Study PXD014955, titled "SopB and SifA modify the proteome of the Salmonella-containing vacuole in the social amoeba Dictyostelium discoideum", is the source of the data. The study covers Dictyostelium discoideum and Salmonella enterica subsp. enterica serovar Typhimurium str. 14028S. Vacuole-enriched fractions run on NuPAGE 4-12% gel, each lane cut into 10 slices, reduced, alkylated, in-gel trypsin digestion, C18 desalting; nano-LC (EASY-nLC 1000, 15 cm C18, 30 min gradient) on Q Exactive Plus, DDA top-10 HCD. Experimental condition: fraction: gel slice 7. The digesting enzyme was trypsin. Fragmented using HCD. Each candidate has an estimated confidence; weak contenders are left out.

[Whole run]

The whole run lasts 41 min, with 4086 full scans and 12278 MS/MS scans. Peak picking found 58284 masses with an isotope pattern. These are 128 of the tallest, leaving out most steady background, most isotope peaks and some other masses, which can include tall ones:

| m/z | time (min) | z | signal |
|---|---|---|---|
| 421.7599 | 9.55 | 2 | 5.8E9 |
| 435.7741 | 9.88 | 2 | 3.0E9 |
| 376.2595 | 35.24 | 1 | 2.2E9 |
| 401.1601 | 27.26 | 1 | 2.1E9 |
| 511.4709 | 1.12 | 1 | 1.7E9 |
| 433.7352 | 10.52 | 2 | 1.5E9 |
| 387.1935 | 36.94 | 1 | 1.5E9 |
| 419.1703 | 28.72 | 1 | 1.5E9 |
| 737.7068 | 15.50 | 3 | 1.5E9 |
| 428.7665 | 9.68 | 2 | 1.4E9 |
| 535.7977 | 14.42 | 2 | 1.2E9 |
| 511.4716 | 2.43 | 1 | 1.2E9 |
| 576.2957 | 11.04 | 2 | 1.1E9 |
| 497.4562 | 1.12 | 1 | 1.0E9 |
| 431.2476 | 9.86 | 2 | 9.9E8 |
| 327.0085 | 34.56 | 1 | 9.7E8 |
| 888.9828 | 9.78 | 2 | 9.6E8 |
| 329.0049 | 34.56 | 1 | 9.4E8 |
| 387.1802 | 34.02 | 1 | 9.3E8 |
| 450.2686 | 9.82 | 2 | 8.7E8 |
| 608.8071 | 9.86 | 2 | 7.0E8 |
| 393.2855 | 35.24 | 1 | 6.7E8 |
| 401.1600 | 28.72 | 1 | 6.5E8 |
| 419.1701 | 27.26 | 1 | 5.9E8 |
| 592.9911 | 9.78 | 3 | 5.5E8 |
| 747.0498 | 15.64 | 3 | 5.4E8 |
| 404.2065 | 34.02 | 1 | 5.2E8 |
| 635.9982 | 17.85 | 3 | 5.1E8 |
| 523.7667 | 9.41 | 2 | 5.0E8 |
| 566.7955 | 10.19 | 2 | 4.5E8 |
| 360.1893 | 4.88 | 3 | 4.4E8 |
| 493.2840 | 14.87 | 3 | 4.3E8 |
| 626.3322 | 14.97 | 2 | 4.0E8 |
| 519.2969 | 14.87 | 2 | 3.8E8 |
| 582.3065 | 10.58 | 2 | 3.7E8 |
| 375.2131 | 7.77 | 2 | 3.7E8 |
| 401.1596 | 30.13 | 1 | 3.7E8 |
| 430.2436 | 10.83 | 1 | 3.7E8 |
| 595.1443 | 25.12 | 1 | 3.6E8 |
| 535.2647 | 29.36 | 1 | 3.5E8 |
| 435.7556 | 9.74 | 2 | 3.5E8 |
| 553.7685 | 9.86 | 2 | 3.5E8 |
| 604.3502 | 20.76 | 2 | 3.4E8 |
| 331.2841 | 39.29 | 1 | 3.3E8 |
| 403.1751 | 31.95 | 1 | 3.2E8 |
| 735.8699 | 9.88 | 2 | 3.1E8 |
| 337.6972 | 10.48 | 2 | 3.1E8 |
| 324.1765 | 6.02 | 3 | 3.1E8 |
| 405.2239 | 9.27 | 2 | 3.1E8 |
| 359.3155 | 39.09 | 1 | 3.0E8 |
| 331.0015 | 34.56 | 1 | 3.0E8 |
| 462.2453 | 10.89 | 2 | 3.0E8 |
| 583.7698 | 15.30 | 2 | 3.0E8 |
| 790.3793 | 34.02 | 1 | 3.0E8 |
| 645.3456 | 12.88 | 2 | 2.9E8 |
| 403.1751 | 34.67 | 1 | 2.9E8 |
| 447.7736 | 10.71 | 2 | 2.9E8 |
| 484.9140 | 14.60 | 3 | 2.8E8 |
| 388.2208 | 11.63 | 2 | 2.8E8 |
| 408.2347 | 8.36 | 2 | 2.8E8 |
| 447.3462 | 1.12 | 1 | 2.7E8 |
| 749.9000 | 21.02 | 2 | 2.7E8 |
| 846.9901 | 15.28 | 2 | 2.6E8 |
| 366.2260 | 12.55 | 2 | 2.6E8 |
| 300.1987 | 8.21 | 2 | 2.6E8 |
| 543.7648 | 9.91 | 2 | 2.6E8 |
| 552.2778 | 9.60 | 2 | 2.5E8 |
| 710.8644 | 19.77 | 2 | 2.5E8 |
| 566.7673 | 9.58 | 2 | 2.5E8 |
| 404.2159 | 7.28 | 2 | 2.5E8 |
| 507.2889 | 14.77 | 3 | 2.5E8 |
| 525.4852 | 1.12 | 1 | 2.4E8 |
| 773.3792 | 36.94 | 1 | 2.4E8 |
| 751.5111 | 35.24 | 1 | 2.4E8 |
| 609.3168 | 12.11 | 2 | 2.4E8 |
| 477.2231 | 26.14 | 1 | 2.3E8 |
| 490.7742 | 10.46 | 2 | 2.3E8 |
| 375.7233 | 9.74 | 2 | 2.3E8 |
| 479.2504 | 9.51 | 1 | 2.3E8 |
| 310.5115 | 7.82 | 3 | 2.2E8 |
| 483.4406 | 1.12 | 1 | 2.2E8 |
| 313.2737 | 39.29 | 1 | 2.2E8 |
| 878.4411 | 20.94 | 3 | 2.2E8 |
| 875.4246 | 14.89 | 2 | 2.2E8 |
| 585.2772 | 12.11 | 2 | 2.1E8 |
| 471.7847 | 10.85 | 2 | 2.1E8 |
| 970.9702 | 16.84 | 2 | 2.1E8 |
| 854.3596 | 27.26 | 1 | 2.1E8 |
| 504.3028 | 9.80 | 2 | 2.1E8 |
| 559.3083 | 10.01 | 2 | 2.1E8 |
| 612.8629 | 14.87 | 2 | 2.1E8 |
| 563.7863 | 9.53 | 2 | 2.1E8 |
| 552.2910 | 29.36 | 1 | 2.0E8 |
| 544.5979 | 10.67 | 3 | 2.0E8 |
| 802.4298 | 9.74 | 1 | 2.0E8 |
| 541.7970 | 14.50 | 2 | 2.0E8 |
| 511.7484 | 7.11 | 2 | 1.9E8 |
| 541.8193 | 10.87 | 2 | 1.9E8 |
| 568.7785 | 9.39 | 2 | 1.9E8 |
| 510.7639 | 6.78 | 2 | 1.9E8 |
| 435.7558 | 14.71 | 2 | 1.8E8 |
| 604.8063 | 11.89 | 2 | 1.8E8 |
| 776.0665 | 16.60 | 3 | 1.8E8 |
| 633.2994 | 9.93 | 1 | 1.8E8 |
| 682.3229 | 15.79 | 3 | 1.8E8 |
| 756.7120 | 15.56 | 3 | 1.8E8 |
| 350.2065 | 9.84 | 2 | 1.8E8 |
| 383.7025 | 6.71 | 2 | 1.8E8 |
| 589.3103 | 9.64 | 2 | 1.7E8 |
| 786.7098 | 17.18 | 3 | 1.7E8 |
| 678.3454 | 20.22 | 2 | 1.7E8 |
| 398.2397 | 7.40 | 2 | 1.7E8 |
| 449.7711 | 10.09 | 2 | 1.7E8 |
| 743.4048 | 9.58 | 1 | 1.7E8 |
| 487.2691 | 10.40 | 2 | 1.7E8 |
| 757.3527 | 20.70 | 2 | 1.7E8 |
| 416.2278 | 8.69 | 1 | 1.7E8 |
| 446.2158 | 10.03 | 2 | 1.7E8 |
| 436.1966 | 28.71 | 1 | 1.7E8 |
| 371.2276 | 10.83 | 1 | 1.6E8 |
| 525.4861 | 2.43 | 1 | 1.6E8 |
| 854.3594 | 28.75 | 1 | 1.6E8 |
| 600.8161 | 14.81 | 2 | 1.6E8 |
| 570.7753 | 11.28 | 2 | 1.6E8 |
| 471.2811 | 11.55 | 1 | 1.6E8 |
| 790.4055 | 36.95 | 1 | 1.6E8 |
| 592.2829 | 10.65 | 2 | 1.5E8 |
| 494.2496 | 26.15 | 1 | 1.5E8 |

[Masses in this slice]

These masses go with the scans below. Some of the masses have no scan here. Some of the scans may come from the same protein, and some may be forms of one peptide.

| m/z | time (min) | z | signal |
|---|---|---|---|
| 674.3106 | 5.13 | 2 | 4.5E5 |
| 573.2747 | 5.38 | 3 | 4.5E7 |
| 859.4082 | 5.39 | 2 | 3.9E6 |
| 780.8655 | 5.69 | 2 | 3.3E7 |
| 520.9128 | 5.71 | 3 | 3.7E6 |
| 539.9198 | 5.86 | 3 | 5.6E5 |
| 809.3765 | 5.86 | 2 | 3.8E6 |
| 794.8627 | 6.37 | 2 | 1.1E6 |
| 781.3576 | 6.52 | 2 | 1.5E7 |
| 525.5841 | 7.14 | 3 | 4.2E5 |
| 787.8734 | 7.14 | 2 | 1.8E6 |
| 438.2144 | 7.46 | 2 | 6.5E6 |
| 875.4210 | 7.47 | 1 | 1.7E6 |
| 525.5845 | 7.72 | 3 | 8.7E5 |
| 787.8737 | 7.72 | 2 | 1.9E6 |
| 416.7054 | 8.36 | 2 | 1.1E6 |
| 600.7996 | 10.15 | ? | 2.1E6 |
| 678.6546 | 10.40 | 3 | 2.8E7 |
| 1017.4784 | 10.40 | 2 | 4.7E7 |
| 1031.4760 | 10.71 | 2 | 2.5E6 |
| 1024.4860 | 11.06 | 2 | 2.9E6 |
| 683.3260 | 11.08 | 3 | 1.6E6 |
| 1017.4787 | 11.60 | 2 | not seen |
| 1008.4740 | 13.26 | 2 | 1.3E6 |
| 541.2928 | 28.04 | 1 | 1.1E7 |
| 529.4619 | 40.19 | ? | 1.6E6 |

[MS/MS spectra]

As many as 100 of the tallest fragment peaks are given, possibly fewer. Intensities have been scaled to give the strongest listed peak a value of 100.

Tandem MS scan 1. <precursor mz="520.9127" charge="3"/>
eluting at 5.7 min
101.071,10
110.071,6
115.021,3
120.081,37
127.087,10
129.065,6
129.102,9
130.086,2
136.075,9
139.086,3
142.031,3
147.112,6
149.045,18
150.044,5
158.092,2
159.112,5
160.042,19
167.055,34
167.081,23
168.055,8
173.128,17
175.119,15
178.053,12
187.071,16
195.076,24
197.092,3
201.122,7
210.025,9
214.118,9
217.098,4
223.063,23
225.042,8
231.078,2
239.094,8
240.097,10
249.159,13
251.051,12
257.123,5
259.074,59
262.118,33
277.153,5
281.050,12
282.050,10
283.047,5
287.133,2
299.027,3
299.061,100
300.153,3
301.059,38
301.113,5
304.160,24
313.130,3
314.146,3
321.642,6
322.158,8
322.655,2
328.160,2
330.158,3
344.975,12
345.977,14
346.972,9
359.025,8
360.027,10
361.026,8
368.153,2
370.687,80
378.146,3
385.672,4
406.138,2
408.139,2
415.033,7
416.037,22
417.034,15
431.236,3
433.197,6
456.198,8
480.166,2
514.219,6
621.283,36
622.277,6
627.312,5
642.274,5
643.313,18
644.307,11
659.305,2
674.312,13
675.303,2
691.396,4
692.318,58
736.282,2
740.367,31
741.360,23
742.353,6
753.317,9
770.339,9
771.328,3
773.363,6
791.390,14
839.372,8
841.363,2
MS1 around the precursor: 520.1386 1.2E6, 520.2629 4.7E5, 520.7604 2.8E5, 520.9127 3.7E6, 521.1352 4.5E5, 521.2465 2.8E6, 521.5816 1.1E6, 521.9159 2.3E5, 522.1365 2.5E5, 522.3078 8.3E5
Ions assigned: 175.119 -> y1 +R, 304.160 -> y2 +E, 433.197 -> y3 +E, 621.283 -> y5 +TS, 692.318 -> y6 +A, 791.390 -> y7 +V, 674.312 -> y12++, 214.118 -> b2 +VN, 328.160 -> b3 +N, 514.219 -> b5 +GE, 642.274 -> b6 +Q, 770.339 -> b7 +Q, 158.092 -> y1-NH3, 287.133 -> y2-NH3, 675.303 -> y6-NH3, 773.363 -> y7-H2O, 197.092 -> b2-NH3, 368.153 -> b4-NH3, 753.317 -> b7-NH3, 101.071 -> Imm-Q
Assignment: VNNGEQQVATSEER
Certainty: 0.99

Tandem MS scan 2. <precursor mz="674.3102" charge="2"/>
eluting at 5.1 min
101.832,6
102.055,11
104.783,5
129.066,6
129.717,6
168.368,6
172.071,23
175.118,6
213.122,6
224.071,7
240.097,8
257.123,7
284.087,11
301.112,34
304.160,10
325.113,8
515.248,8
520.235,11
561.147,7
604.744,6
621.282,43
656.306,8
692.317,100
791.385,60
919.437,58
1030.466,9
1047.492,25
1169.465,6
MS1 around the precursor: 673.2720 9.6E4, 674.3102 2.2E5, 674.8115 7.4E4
Against scan 1, this peptide measures about 213.11 Da lighter. The peaks in common include that scan's y1, y2, y5, y6 and y7. Shifted by that mass: scan 1's b5 to 301.112 (b3 here).
Ions assigned: 175.118 -> y1 +R, 304.160 -> y2 +E, 520.235 -> y4 +SE, 621.282 -> y5 +T, 692.317 -> y6 +A, 791.385 -> y7 +V, 919.437 -> y8 +Q, 1047.492 -> y9 +Q, 172.071 -> b2 +NG, 301.112 -> b3 +E, 1030.466 -> y9-NH3, 515.248 -> y9-H2O++, 284.087 -> b3-NH3, 257.123 -> internal-QQ, 102.055 -> Imm-E
Assignment: NGEQQVATSEER
Certainty: 0.99

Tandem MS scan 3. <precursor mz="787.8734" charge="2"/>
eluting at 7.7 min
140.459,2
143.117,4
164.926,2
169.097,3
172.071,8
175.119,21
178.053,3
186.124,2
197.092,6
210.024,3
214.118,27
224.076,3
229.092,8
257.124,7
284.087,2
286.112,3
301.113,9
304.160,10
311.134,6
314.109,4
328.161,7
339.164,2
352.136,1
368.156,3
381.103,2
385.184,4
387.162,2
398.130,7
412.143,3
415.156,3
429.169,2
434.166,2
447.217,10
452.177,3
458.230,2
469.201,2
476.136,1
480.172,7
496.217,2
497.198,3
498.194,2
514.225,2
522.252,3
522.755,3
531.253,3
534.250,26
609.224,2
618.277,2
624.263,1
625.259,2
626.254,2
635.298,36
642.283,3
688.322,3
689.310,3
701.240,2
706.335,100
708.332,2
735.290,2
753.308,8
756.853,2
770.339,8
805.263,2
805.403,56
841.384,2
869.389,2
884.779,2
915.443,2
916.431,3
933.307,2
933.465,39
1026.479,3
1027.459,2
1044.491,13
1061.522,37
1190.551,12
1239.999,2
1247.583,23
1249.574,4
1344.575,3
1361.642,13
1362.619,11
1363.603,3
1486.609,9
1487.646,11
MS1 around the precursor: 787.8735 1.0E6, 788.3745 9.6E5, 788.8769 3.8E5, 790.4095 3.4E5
Compared with scan 1, this peptide measures about 14.02 Da heavier. Shared peaks include that scan's b2, b3, b5, b6, b7, y1 and y2. Moved by the same mass: that scan's y3 to 447.217, y5 to 635.298, y6 to 706.335, y7 to 805.403.
Ions assigned: 175.119 -> y1 +R, 304.160 -> y2 +E, 447.217 -> y3 +E[+14.0157], 534.250 -> y4 +S, 635.298 -> y5 +T, 706.335 -> y6 +A, 805.403 -> y7 +V, 933.465 -> y8 +Q, 1061.522 -> y9 +Q, 1190.551 -> y10 +E, 1247.583 -> y11 +G, 214.118 -> b2 +VN, 328.161 -> b3 +N, 385.184 -> b4 +G, 514.225 -> b5 +E, 642.283 -> b6 +Q, 770.339 -> b7 +Q, 618.277 -> y5-NH3, 688.322 -> y6-H2O, 689.310 -> y6-NH3, 915.443 -> y8-H2O, 916.431 -> y8-NH3, 458.230 -> y8-H2O++, 1044.491 -> y9-NH3, 522.252 -> y9-H2O++, 522.755 -> y9-NH3++, 197.092 -> b2-NH3, 311.134 -> b3-NH3, 368.156 -> b4-NH3, 496.217 -> b5-H2O, 497.198 -> b5-NH3, 625.259 -> b6-NH3, 753.308 -> b7-NH3, 186.124 -> a2, 172.071 -> internal-NG, 229.092 -> internal-NN, 257.124 -> internal-QQ, 286.112 -> internal-NNG, 301.113 -> internal-NGE, 415.156 -> internal-NNGE, 429.169 -> internal-NGEQ
Assignment: VNNGEQQVATSE[+14.0157]ER
Certainty: 0.85

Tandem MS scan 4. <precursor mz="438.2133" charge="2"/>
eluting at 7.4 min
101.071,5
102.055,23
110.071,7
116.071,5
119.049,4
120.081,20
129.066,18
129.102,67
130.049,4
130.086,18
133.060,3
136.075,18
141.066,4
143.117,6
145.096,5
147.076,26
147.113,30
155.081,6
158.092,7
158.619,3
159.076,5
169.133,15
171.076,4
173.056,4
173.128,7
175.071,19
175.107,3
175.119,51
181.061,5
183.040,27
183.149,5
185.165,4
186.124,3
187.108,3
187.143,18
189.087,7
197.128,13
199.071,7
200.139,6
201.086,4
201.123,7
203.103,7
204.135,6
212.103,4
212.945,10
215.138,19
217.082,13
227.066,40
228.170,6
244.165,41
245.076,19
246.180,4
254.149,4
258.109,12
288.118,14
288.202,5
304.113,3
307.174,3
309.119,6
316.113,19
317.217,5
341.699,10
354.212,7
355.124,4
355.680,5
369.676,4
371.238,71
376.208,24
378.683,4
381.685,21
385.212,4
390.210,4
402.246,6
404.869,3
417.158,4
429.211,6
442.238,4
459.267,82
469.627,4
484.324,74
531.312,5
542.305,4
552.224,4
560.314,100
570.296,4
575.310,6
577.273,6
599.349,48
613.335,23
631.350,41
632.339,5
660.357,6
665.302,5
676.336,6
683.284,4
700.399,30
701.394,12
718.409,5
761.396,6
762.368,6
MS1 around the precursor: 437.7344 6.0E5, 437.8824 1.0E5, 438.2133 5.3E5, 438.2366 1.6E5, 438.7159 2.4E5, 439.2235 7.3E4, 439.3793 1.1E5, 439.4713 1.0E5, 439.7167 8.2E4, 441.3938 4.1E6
Ions assigned: 175.119 -> y1 +R, 288.202 -> y2 +I, 402.246 -> y3 +N, 459.267 -> y4 +G, 560.314 -> y5 +T, 631.350 -> y6 +A, 130.049 -> b1 +[+27.9949]-T, 245.076 -> b2 +D, 316.113 -> b3 +A, 417.158 -> b4 +T, 158.092 -> y1-NH3, 442.238 -> y4-NH3, 542.305 -> y5-H2O, 613.335 -> y6-H2O, 307.174 -> y6-H2O++, 227.066 -> b2-H2O, 102.055 -> a1, 217.082 -> a2, 288.118 -> a3, 429.211 -> parent-H2O++
Assignment: [+27.9949]-TDATGNIR
Certainty: 0.90

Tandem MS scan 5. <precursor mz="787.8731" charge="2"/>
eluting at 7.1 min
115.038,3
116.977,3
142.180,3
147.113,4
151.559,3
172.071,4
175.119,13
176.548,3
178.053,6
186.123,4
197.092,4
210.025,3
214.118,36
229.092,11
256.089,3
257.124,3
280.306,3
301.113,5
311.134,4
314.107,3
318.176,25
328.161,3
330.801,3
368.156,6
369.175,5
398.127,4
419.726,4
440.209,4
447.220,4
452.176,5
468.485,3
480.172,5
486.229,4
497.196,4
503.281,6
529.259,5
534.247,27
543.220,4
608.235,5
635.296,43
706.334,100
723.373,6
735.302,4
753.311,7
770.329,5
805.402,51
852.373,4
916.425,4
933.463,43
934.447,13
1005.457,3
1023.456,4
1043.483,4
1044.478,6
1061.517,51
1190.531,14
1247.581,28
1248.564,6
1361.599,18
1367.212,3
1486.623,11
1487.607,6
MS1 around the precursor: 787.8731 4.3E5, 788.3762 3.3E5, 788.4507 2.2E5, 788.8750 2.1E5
The same precursor as scan 3. A modification may sit on another residue here, which would move the fragments between the two sites. Recurring here: that scan's y3, y4, y5, y6, y7, y8, y9 and y11.
Ions assigned: 175.119 -> y1 +R, 318.176 -> y2 +E[+14.0157], 447.220 -> y3 +E, 534.247 -> y4 +S, 635.296 -> y5 +T, 706.334 -> y6 +A, 805.402 -> y7 +V, 933.463 -> y8 +Q, 1061.517 -> y9 +Q, 1247.581 -> y11 +GE, 214.118 -> b2 +VN, 328.161 -> b3 +N, 916.425 -> y8-NH3, 197.092 -> b2-NH3, 311.134 -> b3-NH3, 368.156 -> b4-NH3, 497.196 -> b5-NH3, 753.311 -> b7-NH3, 852.373 -> b8-NH3, 186.123 -> a2, 172.071 -> internal-NG, 229.092 -> internal-NN, 257.124 -> internal-QQ, 301.113 -> internal-NGE
Assignment: VNNGEQQVATSEE[+14.0157]R
Certainty: 0.85

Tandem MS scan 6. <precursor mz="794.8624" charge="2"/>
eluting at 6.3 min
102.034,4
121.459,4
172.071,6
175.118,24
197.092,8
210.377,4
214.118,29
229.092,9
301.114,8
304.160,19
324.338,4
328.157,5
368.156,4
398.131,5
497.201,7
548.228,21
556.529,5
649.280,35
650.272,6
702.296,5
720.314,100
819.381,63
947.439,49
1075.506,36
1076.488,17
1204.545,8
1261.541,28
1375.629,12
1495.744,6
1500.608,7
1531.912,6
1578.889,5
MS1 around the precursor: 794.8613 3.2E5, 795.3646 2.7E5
Compared with scan 1, the neutral mass is about 27.99 Da heavier. Recurring here: that scan's b2, b3, y1 and y2. Shifted by that mass: that scan's y5 to 649.280, y6 to 720.314, y7 to 819.381.
Ions assigned: 175.118 -> y1 +R, 304.160 -> y2 +E, 548.228 -> y4 +S[+27.9949]E, 649.280 -> y5 +T, 720.314 -> y6 +A, 819.381 -> y7 +V, 947.439 -> y8 +Q, 1075.506 -> y9 +Q, 1204.545 -> y10 +E, 1261.541 -> y11 +G, 1375.629 -> y12 +N, 214.118 -> b2 +VN, 328.157 -> b3 +N, 702.296 -> y6-H2O, 197.092 -> b2-NH3, 368.156 -> b4-NH3, 497.201 -> b5-NH3, 172.071 -> internal-NG, 229.092 -> internal-NN, 301.114 -> internal-NGE
Assignment: VNNGEQQVATS[+27.9949]EER
Certainty: 0.85

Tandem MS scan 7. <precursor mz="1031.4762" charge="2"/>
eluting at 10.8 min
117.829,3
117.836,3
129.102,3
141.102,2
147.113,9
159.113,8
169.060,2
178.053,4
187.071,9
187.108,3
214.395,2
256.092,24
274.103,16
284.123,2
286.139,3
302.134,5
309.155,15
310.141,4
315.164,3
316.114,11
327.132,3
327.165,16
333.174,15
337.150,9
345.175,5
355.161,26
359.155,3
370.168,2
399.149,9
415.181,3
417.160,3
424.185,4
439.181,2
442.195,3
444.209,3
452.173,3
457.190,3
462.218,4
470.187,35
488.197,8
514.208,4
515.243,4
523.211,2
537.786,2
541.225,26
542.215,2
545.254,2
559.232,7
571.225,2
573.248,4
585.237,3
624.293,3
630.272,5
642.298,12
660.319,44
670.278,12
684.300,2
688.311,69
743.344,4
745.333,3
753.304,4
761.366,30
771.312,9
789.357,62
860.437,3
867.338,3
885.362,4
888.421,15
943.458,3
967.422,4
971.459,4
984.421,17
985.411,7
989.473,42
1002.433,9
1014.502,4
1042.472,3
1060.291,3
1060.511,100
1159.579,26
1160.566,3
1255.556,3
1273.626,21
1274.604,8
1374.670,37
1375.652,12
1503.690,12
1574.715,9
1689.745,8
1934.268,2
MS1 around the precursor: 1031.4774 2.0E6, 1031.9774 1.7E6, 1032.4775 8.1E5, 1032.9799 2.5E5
Ions assigned: 147.113 -> y1 +K, 333.174 -> y3 +GE, 462.218 -> y4 +E, 660.319 -> y6 +PT, 789.357 -> y7 +T[+27.9949], 888.421 -> y8 +V, 989.473 -> y9 +T, 1060.511 -> y10 +A, 1159.579 -> y11 +V, 1273.626 -> y12 +N, 1374.670 -> y13 +T, 187.071 -> b2 +EG, 274.103 -> b3 +S, 488.197 -> b5 +VD, 559.232 -> b6 +A, 1002.433 -> b10, 129.102 -> y1-H2O, 315.164 -> y3-H2O, 444.209 -> y4-H2O, 545.254 -> y5-H2O, 642.298 -> y6-H2O, 971.459 -> y9-H2O, 743.344 -> y14-H2O++, 169.060 -> b2-H2O, 256.092 -> b3-H2O, 355.161 -> b4-H2O, 470.187 -> b5-H2O, 541.225 -> b6-H2O, 771.312 -> b8-H2O, 885.362 -> b9-H2O, 984.421 -> b10-H2O, 985.411 -> b10-NH3, 159.113 -> internal-SV-CO, 187.108 -> internal-SV, 284.123 -> internal-SVD-H2O, 286.139 -> internal-VDA, 302.134 -> internal-SVD, 316.114 -> internal-DAE, 359.155 -> internal-GSVD, 415.181 -> internal-VDAE, 417.160 -> internal-DAET, 457.190 -> internal-T[+27.9949]PTE, 514.208 -> internal-PTEGE
Assignment: EGSVDAETNVATVT[+27.9949]PTEGEK
Certainty: 0.65
Other possibilities: EGSVDAETNVAT[+27.9949]VTPTEGEK, probability 0.15; EGSVDAETNVATVTPT[+27.9949]EGEK, probability 0.10
Localization is not certain.

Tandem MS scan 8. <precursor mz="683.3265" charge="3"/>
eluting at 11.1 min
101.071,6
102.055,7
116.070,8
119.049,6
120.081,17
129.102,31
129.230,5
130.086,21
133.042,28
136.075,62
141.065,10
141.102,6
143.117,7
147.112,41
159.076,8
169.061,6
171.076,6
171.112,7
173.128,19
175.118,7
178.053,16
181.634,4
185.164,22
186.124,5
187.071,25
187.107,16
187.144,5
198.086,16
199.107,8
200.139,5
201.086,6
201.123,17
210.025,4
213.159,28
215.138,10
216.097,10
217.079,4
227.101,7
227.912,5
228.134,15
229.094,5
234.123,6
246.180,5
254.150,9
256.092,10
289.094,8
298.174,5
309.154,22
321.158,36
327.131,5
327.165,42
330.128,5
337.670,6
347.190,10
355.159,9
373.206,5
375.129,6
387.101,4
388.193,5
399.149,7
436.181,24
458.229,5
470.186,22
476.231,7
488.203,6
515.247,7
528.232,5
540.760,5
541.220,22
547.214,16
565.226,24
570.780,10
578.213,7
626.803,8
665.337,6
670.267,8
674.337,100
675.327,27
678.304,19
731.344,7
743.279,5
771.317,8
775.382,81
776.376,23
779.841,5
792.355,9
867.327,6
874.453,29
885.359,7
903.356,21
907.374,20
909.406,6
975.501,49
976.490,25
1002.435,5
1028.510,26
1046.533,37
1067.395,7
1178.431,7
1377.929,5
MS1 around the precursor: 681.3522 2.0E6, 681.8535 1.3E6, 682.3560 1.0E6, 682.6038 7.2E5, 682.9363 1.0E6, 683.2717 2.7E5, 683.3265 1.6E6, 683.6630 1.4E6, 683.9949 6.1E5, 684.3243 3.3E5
Ions assigned: 147.112 -> y1 +K, 347.190 -> y3 +GE[+14.0157], 476.231 -> y4 +E, 674.337 -> y6 +PT, 337.670 -> y6++, 775.382 -> y7 +T, 388.193 -> y7++, 874.453 -> y8 +V, 975.501 -> y9 +T, 1046.533 -> y10 +A, 187.071 -> b2 +EG, 488.203 -> b5 +SVD, 903.356 -> b9, 1002.435 -> b10 +V, 129.102 -> y1-H2O, 130.086 -> y1-NH3, 458.229 -> y4-H2O, 1028.510 -> y10-H2O, 169.061 -> b2-H2O, 256.092 -> b3-H2O, 355.159 -> b4-H2O, 470.186 -> b5-H2O, 541.220 -> b6-H2O, 670.267 -> b7-H2O, 771.317 -> b8-H2O, 885.359 -> b9-H2O, 102.055 -> a1, 159.076 -> a2, 298.174 -> internal-VTP, 330.128 -> internal-EGE[+14.0157], 373.206 -> internal-ATVT, 528.232 -> internal-PTEGE[+14.0157]
Assignment: EGSVDAETNVATVTPTEGE[+14.0157]K
Certainty: 0.85
Other possibilities: EGSVDAETNVATVTPTE[+14.0157]GEK, probability 0.05
Localization is not certain.

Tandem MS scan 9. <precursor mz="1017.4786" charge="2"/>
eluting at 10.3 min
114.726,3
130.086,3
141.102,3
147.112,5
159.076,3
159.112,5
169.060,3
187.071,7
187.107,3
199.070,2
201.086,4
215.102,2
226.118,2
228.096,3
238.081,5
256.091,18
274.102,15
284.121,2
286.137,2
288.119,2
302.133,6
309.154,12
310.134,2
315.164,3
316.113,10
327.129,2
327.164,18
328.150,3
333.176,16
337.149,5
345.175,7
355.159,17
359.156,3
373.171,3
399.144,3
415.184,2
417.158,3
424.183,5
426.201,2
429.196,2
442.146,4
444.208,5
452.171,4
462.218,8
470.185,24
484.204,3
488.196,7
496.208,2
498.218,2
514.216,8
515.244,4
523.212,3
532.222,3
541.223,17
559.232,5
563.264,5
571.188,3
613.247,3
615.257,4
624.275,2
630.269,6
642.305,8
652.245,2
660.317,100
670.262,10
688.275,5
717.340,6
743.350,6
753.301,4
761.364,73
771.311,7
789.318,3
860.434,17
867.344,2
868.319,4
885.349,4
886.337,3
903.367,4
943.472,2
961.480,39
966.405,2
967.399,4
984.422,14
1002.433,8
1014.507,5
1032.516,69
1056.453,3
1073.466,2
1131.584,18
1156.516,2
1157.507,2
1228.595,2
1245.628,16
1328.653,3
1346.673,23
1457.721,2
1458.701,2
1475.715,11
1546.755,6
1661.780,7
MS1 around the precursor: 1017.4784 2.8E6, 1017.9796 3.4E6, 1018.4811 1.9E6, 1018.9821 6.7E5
Compared with scan 8, the neutral mass is about 14.02 Da lighter. The peaks in common include that scan's b2, b5, b9, b10 and y1. Moved by the same mass: scan 8's y3 to 333.176, y4 to 462.218, y6 to 660.317, y7 to 761.364, y8 to 860.434.
Ions assigned: 147.112 -> y1 +K, 333.176 -> y3 +GE, 462.218 -> y4 +E, 563.264 -> y5 +T, 660.317 -> y6 +P, 761.364 -> y7 +T, 860.434 -> y8 +V, 961.480 -> y9 +T, 1032.516 -> y10 +A, 1131.584 -> y11 +V, 1245.628 -> y12 +N, 1346.673 -> y13 +T, 1475.715 -> y14 +E, 1546.755 -> y15 +A, 1661.780 -> y16 +D, 187.071 -> b2 +EG, 274.102 -> b3 +S, 373.171 -> b4 +V, 488.196 -> b5 +D, 559.232 -> b6 +A, 688.275 -> b7 +E, 789.318 -> b8 +T, 903.367 -> b9 +N, 1002.433 -> b10 +V, 1073.466 -> b11 +A, 130.086 -> y1-NH3, 315.164 -> y3-H2O, 444.208 -> y4-H2O, 642.305 -> y6-H2O, 743.350 -> y7-H2O, 943.472 -> y9-H2O, 1014.507 -> y10-H2O, 1228.595 -> y12-NH3, 1328.653 -> y13-H2O, 1458.701 -> y14-NH3, 169.060 -> b2-H2O, 256.091 -> b3-H2O, 355.159 -> b4-H2O, 470.185 -> b5-H2O, 541.223 -> b6-H2O, 670.262 -> b7-H2O, 771.311 -> b8-H2O, 885.349 -> b9-H2O, 886.337 -> b9-NH3, 984.422 -> b10-H2O, 1056.453 -> b11-NH3, 1156.516 -> b12-H2O, 159.076 -> a2, 345.175 -> a4, 159.112 -> internal-SV-CO, 187.107 -> internal-SV, 201.086 -> internal-AE, 215.102 -> internal-VD, 284.121 -> internal-SVD-H2O, 286.137 -> internal-VDA, 288.119 -> internal-TEG, 302.133 -> internal-SVD, 316.113 -> internal-DAE, 328.150 -> internal-PTE, 359.156 -> internal-GSVD, 417.158 -> internal-DAET, 429.196 -> internal-TPTE, 514.216 -> internal-PTEGE
Assignment: EGSVDAETNVATVTPTEGEK
Certainty: 0.99

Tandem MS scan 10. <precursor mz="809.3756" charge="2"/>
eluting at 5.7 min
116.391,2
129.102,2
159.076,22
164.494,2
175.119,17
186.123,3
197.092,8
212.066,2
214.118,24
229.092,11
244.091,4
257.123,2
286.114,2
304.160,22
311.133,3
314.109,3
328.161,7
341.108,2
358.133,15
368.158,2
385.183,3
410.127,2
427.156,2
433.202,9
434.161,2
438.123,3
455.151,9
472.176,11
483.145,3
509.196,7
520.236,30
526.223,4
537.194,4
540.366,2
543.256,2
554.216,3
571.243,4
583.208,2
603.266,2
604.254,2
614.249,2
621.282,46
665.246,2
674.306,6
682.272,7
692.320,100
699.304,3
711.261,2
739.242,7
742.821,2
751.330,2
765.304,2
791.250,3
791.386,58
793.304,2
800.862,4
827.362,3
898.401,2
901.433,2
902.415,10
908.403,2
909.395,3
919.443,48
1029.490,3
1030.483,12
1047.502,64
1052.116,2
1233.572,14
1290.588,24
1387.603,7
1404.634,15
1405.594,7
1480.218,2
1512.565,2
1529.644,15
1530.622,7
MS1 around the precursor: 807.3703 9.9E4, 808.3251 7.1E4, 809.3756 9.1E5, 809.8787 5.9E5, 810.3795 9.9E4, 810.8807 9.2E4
Compared with scan 1, this peptide measures about 57.02 Da heavier. Recurring here: that scan's b2, b3, y1, y2, y3, y5, y6 and y7. Shifted by that mass: scan 1's b5 to 571.243, b6 to 699.304, b7 to 827.362.
Ions assigned: 175.119 -> y1 +R, 304.160 -> y2 +E, 433.202 -> y3 +E, 520.236 -> y4 +S, 621.282 -> y5 +T, 692.320 -> y6 +A, 791.386 -> y7 +V, 919.443 -> y8 +Q, 1047.502 -> y9 +Q, 1233.572 -> y10 +E[+57.0215], 1290.588 -> y11 +G, 1404.634 -> y12 +N, 214.118 -> b2 +VN, 328.161 -> b3 +N, 385.183 -> b4 +G, 571.243 -> b5 +E[+57.0215], 699.304 -> b6 +Q, 827.362 -> b7 +Q, 603.266 -> y5-H2O, 604.254 -> y5-NH3, 674.306 -> y6-H2O, 901.433 -> y8-H2O, 902.415 -> y8-NH3, 1029.490 -> y9-H2O, 1030.483 -> y9-NH3, 1387.603 -> y12-NH3, 751.330 -> y13-NH3++, 197.092 -> b2-NH3, 311.133 -> b3-NH3, 368.158 -> b4-NH3, 554.216 -> b5-NH3, 682.272 -> b6-NH3, 909.395 -> b8-NH3, 186.123 -> a2, 800.862 -> parent-NH3++, 229.092 -> internal-NN, 244.091 -> internal-GE[+57.0215], 257.123 -> internal-QQ, 286.114 -> internal-NNG, 358.133 -> internal-NGE[+57.0215], 472.176 -> internal-NNGE[+57.0215]
Assignment: VNNGE[+57.0215]QQVATSEER
Certainty: 0.90

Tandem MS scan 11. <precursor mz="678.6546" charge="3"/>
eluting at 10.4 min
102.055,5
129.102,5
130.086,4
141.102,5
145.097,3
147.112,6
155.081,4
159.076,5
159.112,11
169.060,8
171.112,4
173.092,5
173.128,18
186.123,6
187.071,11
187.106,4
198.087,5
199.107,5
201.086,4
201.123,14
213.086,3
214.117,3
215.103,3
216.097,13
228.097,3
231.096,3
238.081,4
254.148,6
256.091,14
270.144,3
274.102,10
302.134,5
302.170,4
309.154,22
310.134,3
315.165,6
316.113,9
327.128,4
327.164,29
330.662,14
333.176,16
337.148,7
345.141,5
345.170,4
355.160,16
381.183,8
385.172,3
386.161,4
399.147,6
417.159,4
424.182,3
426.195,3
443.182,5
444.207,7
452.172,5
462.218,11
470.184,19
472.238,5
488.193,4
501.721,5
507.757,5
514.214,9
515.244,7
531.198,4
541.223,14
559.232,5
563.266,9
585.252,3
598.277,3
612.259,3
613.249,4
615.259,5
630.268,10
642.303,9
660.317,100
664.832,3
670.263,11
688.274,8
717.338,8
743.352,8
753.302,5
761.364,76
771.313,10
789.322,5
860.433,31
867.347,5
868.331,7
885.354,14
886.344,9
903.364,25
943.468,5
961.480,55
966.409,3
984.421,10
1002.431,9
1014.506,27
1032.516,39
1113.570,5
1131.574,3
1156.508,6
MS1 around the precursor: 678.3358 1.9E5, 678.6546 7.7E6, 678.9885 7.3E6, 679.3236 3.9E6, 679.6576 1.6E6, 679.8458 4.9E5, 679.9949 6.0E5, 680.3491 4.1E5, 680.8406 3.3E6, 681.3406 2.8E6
The same neutral mass as scan 9, at another charge and at about the same time. Shared peaks include that scan's y4, y5, y6, y7, y8, y9, y10 and y11.
Ions assigned: 147.112 -> y1 +K, 333.176 -> y3 +GE, 462.218 -> y4 +E, 563.266 -> y5 +T, 660.317 -> y6 +P, 330.662 -> y6++, 761.364 -> y7 +T, 381.183 -> y7++, 860.433 -> y8 +V, 961.480 -> y9 +T, 1032.516 -> y10 +A, 1131.574 -> y11 +V, 187.071 -> b2 +EG, 274.102 -> b3 +S, 488.193 -> b5 +VD, 559.232 -> b6 +A, 688.274 -> b7 +E, 789.322 -> b8 +T, 903.364 -> b9 +N, 1002.431 -> b10 +V, 129.102 -> y1-H2O, 130.086 -> y1-NH3, 315.165 -> y3-H2O, 444.207 -> y4-H2O, 642.303 -> y6-H2O, 743.352 -> y7-H2O, 943.468 -> y9-H2O, 472.238 -> y9-H2O++, 1014.506 -> y10-H2O, 507.757 -> y10-H2O++, 1113.570 -> y11-H2O, 664.832 -> y13-H2O++, 169.060 -> b2-H2O, 256.091 -> b3-H2O, 355.160 -> b4-H2O, 470.184 -> b5-H2O, 541.223 -> b6-H2O, 670.263 -> b7-H2O, 771.313 -> b8-H2O, 885.354 -> b9-H2O, 886.344 -> b9-NH3, 984.421 -> b10-H2O, 1156.508 -> b12-H2O, 102.055 -> a1, 159.076 -> a2, 145.097 -> internal-AT-CO, 155.081 -> internal-AT-H2O, 159.112 -> internal-SV-CO, 171.112 -> internal-VA, 173.092 -> internal-AT, 173.128 -> internal-TV-CO, 186.123 -> internal-NV-CO, 187.106 -> internal-SV, 198.087 -> internal-TN-H2O, 199.107 -> internal-TP, 201.086 -> internal-AE, 201.123 -> internal-TV, 213.086 -> internal-ET-H2O, 214.117 -> internal-NV, 215.103 -> internal-VD, 216.097 -> internal-TN, 231.096 -> internal-ET, 302.134 -> internal-SVD, 302.170 -> internal-TVT, 316.113 -> internal-DAE, 327.128 -> internal-ETN-H2O, 345.141 -> internal-ETN, 385.172 -> internal-PTEG, 417.159 -> internal-DAET, 514.214 -> internal-PTEGE
Assignment: EGSVDAETNVATVTPTEGEK
Certainty: 0.99

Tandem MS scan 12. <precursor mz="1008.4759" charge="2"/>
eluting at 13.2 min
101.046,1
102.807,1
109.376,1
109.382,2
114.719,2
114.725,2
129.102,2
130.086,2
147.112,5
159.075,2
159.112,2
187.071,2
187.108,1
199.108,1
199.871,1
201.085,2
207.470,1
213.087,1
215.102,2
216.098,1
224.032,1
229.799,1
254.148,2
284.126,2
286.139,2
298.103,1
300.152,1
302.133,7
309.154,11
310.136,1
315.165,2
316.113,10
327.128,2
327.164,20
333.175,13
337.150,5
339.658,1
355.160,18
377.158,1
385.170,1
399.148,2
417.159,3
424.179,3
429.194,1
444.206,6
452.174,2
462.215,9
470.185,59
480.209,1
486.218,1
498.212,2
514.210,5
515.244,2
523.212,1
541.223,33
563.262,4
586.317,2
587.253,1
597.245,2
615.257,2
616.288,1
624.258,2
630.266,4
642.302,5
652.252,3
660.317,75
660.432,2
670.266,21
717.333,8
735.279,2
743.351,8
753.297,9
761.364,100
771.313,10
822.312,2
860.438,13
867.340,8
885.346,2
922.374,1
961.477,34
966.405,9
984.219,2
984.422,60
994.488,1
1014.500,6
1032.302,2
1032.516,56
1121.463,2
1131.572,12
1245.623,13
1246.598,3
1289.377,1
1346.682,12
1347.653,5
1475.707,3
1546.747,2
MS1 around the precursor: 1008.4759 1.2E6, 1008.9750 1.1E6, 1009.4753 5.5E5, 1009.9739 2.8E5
Against scan 11, this peptide measures about 18.00 Da lighter. Recurring here: that scan's y4, y5, y6, y7, y8, y9, y10 and y11. Shifted by that mass: that scan's b5 to 470.185, b6 to 541.223, b7 to 670.266, b8 to 771.313, b9 to 885.346.
Ions assigned: 147.112 -> y1 +K, 333.175 -> y3 +GE, 462.215 -> y4 +E, 563.262 -> y5 +T, 660.317 -> y6 +P, 761.364 -> y7 +T, 860.438 -> y8 +V, 961.477 -> y9 +T, 1032.516 -> y10 +A, 1131.572 -> y11 +V, 1245.623 -> y12 +N, 1346.682 -> y13 +T, 1475.707 -> y14 +E, 1546.747 -> y15 +A, 187.071 -> b2 +EG, 355.160 -> b4 +S[-18.0106]V, 470.185 -> b5 +D, 541.223 -> b6 +A, 670.266 -> b7 +E, 771.313 -> b8 +T, 885.346 -> b9 +N, 984.422 -> b10 +V, 129.102 -> y1-H2O, 130.086 -> y1-NH3, 315.165 -> y3-H2O, 444.206 -> y4-H2O, 642.302 -> y6-H2O, 743.351 -> y7-H2O, 1014.500 -> y10-H2O, 337.150 -> b4-H2O, 452.174 -> b5-H2O, 523.212 -> b6-H2O, 652.252 -> b7-H2O, 753.297 -> b8-H2O, 867.340 -> b9-H2O, 966.405 -> b10-H2O, 159.075 -> a2, 327.164 -> a4, 187.108 -> internal-VD-CO, 199.108 -> internal-TP, 201.085 -> internal-AE, 215.102 -> internal-VD, 216.098 -> internal-TN, 286.139 -> internal-VDA, 298.103 -> internal-DAE-H2O, 300.152 -> internal-TPT, 302.133 -> internal-AET, 316.113 -> internal-DAE, 385.170 -> internal-PTEG, 417.159 -> internal-DAET, 429.194 -> internal-TPTE, 514.210 -> internal-PTEGE
Assignment: EGS[-18.0106]VDAETNVATVTPTEGEK
Certainty: 0.55
Other possibilities: EGSVD[-18.0106]AETNVATVTPTEGEK, probability 0.15; E[-18.0106]GSVDAETNVATVTPTEGEK, probability 0.15
Localization is not certain.

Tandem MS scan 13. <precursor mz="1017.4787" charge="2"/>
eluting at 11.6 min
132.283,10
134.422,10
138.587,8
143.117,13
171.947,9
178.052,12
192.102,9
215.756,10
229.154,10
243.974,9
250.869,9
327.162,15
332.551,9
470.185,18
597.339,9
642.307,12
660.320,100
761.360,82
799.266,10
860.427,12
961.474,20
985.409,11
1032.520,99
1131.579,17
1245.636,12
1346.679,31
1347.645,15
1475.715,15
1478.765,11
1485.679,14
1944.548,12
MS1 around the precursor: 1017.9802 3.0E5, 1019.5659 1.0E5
The same precursor as scan 9. Shared peaks include that scan's y7, y8, y9, y10, y11, y12, y13 and y14.
Ions assigned: 660.320 -> y6, 761.360 -> y7 +T, 860.427 -> y8 +V, 961.474 -> y9 +T, 1032.520 -> y10 +A, 1131.579 -> y11 +V, 1245.636 -> y12 +N, 1346.679 -> y13 +T, 1475.715 -> y14 +E, 642.307 -> y6-H2O, 470.185 -> b5-H2O, 985.409 -> b10-NH3
Assignment: EGSVDAETNVATVTPTEGEK
Certainty: 0.90

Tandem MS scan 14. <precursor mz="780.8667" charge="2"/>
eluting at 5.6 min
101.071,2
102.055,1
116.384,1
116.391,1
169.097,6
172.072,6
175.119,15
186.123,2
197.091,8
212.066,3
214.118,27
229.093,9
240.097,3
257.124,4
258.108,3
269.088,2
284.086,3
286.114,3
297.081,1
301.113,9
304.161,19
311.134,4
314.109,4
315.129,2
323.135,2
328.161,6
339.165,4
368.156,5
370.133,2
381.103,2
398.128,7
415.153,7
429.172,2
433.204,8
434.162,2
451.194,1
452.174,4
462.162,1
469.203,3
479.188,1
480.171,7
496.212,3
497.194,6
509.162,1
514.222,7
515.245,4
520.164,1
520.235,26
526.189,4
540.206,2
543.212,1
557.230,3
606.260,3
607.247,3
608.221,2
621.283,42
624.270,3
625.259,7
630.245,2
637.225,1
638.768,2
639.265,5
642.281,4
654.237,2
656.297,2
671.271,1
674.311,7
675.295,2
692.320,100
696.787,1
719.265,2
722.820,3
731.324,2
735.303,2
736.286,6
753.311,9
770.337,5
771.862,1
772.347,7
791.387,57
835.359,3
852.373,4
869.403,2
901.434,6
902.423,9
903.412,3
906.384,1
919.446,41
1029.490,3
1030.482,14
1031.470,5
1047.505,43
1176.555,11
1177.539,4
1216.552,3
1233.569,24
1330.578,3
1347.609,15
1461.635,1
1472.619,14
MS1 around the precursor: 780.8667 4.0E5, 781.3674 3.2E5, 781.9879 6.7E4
The same neutral mass as scan 1, in a different charge state and at about the same time. The peaks in common include that scan's b7, y1, y2, y3, y5, y6, y7 and y12++.
Ions assigned: 175.119 -> y1 +R, 304.161 -> y2 +E, 433.204 -> y3 +E, 520.235 -> y4 +S, 621.283 -> y5 +T, 692.320 -> y6 +A, 791.387 -> y7 +V, 919.446 -> y8 +Q, 1047.505 -> y9 +Q, 1176.555 -> y10 +E, 1233.569 -> y11 +G, 1347.609 -> y12 +N, 674.311 -> y12++, 731.324 -> y13++ +N, 214.118 -> b2 +VN, 328.161 -> b3 +N, 514.222 -> b5 +GE, 642.281 -> b6 +Q, 770.337 -> b7 +Q, 869.403 -> b8 +V, 675.295 -> y6-NH3, 901.434 -> y8-H2O, 902.423 -> y8-NH3, 1029.490 -> y9-H2O, 1030.482 -> y9-NH3, 515.245 -> y9-H2O++, 1216.552 -> y11-NH3, 1330.578 -> y12-NH3, 722.820 -> y13-NH3++, 197.091 -> b2-NH3, 311.134 -> b3-NH3, 368.156 -> b4-NH3, 496.212 -> b5-H2O, 497.194 -> b5-NH3, 624.270 -> b6-H2O, 625.259 -> b6-NH3, 753.311 -> b7-NH3, 186.123 -> a2, 771.862 -> parent-H2O++, 772.347 -> parent-NH3++, 172.072 -> internal-NG, 229.093 -> internal-NN, 240.097 -> internal-EQ-H2O, 257.124 -> internal-QQ, 258.108 -> internal-EQ, 286.114 -> internal-NNG, 301.113 -> internal-NGE, 315.129 -> internal-GEQ, 415.153 -> internal-NNGE, 429.172 -> internal-NGEQ, 101.071 -> Imm-Q, 102.055 -> Imm-E
Assignment: VNNGEQQVATSEER
Certainty: 0.99

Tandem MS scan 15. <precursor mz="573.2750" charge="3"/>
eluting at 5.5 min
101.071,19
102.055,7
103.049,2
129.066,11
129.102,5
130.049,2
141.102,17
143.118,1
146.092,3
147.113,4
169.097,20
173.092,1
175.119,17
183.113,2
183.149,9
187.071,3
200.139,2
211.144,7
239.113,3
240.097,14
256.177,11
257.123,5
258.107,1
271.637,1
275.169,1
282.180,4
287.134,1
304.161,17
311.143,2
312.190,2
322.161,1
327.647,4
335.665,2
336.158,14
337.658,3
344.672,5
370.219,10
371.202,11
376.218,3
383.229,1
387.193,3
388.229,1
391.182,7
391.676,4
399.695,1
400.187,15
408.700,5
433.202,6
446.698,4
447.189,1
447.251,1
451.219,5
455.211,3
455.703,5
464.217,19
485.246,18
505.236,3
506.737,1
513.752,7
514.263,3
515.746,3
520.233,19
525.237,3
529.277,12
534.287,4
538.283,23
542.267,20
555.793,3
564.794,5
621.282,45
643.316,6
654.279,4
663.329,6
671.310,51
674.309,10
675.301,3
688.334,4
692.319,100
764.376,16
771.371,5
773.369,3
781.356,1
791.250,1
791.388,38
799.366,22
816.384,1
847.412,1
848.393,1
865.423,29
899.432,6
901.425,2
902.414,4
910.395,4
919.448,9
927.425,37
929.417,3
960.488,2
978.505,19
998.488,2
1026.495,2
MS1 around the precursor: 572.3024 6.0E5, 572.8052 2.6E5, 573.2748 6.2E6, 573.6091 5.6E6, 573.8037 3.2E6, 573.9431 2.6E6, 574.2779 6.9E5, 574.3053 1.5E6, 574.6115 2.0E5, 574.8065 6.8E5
Against scan 10, this peptide measures about 100.07 Da heavier. The peaks in common include scan 10's y1, y2, y3, y4, y5, y6, y7 and y8. Shifted by that mass: that scan's b4 to 485.246, b5 to 671.310 (b6 here), b6 to 799.366 (b7 here), b7 to 927.425 (b8 here).
Ions assigned: 175.119 -> y1 +R, 304.161 -> y2 +E, 433.202 -> y3 +E, 520.233 -> y4 +S, 621.282 -> y5 +T, 311.143 -> y5++, 692.319 -> y6 +A, 791.388 -> y7 +V, 919.448 -> y8 +Q, 781.356 -> y14++, 256.177 -> b2 +RV, 370.219 -> b3 +N, 485.246 -> b4 +N[+0.9840], 542.267 -> b5 +G, 271.637 -> b5++, 671.310 -> b6 +E, 336.158 -> b6++, 799.366 -> b7 +Q, 400.187 -> b7++, 927.425 -> b8 +Q, 464.217 -> b8++, 1026.495 -> b9 +V, 513.752 -> b9++, 287.134 -> y2-NH3, 674.309 -> y6-H2O, 337.658 -> y6-H2O++, 387.193 -> y7-H2O++, 902.414 -> y8-NH3, 451.219 -> y8-H2O++, 515.746 -> y9-NH3++, 525.237 -> b5-NH3, 654.279 -> b6-NH3, 327.647 -> b6-NH3++, 391.182 -> b7-H2O++, 391.676 -> b7-NH3++, 910.395 -> b8-NH3, 455.211 -> b8-H2O++, 455.703 -> b8-NH3++, 505.236 -> b9-NH3++, 643.316 -> a6, 771.371 -> a7, 899.432 -> a8, 173.092 -> internal-AT, 187.071 -> internal-GE, 240.097 -> internal-EQ-H2O, 257.123 -> internal-QQ, 258.107 -> internal-EQ, 101.071 -> Imm-Q, 102.055 -> Imm-E
Assignment: RVNN[+0.9840]GEQQVATSEER
Certainty: 0.95
Other possibilities: RVN[+0.9840]NGEQQVATSEER, probability 0.05
Localization is not certain.

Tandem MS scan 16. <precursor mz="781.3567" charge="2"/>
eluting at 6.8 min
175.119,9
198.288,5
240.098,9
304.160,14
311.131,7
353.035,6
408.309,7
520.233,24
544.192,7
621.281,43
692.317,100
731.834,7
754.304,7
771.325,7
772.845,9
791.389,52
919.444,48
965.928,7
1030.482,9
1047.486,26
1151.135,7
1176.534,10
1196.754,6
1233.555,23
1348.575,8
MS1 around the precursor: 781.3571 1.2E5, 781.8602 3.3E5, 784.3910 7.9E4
Relative to scan 14, the neutral mass is about 0.98 Da heavier. Recurring here: scan 14's y2, y4, y5, y6, y7, y8, y10 and y11. Shifted by that mass: that scan's b7 to 771.325, y12 to 1348.575.
Ions assigned: 175.119 -> y1 +R, 304.160 -> y2 +E, 520.233 -> y4 +SE, 621.281 -> y5 +T, 692.317 -> y6 +A, 791.389 -> y7 +V, 919.444 -> y8 +Q, 1176.534 -> y10 +EQ, 1233.555 -> y11 +G, 1348.575 -> y12 +N[+0.9840], 771.325 -> b7, 1030.482 -> y9-NH3, 311.131 -> b3-H2O, 754.304 -> b7-NH3, 772.845 -> parent-NH3++
Assignment: VNN[+0.9840]GEQQVATSEER
Certainty: 0.85
Other possibilities: VN[+0.9840]NGEQQVATSEER, probability 0.15
Localization is not certain.

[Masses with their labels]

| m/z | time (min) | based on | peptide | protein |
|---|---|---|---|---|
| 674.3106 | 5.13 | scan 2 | NGEQQVATSEER | DDB_G0288133 |
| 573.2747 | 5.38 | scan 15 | RVNN[+0.9840]GEQQVATSEER (site uncertain) | DDB_G0288133 |
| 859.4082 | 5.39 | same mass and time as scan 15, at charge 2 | RVNN[+0.9840]GEQQVATSEER (site uncertain) | DDB_G0288133 |
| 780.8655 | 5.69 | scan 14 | VNNGEQQVATSEER | DDB_G0288133 |
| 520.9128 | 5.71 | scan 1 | VNNGEQQVATSEER | DDB_G0288133 |
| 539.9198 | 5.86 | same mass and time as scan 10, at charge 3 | VNNGE[+57.0215]QQVATSEER | DDB_G0288133 |
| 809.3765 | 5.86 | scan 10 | VNNGE[+57.0215]QQVATSEER | DDB_G0288133 |
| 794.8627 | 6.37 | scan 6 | VNNGEQQVATS[+27.9949]EER | DDB_G0288133 |
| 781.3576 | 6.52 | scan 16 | VNN[+0.9840]GEQQVATSEER (site uncertain) | DDB_G0288133 |
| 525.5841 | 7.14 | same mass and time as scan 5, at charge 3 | VNNGEQQVATSEE[+14.0157]R | DDB_G0288133 |
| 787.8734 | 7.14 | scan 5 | VNNGEQQVATSEE[+14.0157]R | DDB_G0288133 |
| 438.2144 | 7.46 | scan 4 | [+27.9949]-TDATGNIR | DDB_G0288133 |
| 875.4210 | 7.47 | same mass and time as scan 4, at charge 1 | [+27.9949]-TDATGNIR | DDB_G0288133 |
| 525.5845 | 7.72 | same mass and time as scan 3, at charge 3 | VNNGEQQVATSE[+14.0157]ER | DDB_G0288133 |
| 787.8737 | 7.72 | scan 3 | VNNGEQQVATSE[+14.0157]ER | DDB_G0288133 |
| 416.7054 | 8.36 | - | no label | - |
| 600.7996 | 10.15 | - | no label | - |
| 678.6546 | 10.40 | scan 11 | EGSVDAETNVATVTPTEGEK | DDB_G0288133 |
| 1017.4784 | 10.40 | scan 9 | EGSVDAETNVATVTPTEGEK | DDB_G0288133 |
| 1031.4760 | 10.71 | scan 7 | EGSVDAETNVATVT[+27.9949]PTEGEK (site uncertain) | DDB_G0288133 |
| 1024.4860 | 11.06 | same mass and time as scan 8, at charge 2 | EGSVDAETNVATVTPTEGE[+14.0157]K (site uncertain) | DDB_G0288133 |
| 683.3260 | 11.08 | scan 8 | EGSVDAETNVATVTPTEGE[+14.0157]K (site uncertain) | DDB_G0288133 |
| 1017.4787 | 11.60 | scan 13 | EGSVDAETNVATVTPTEGEK | DDB_G0288133 |
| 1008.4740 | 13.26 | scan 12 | EGS[-18.0106]VDAETNVATVTPTEGEK (site uncertain) | DDB_G0288133 |
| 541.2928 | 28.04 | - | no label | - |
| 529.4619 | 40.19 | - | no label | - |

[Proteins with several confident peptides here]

- Scans 1, 2, 3, 4, 5, 6, 7, 8, 9, 10, 11, 12, 13, 14, 15 and 16: 5 peptides of Uncharacterized protein DDB_G0288133 (DDB_G0288133, Q54JD4). These scans cover residues 62-76, 93-100 and 130-149 of its 265 residues.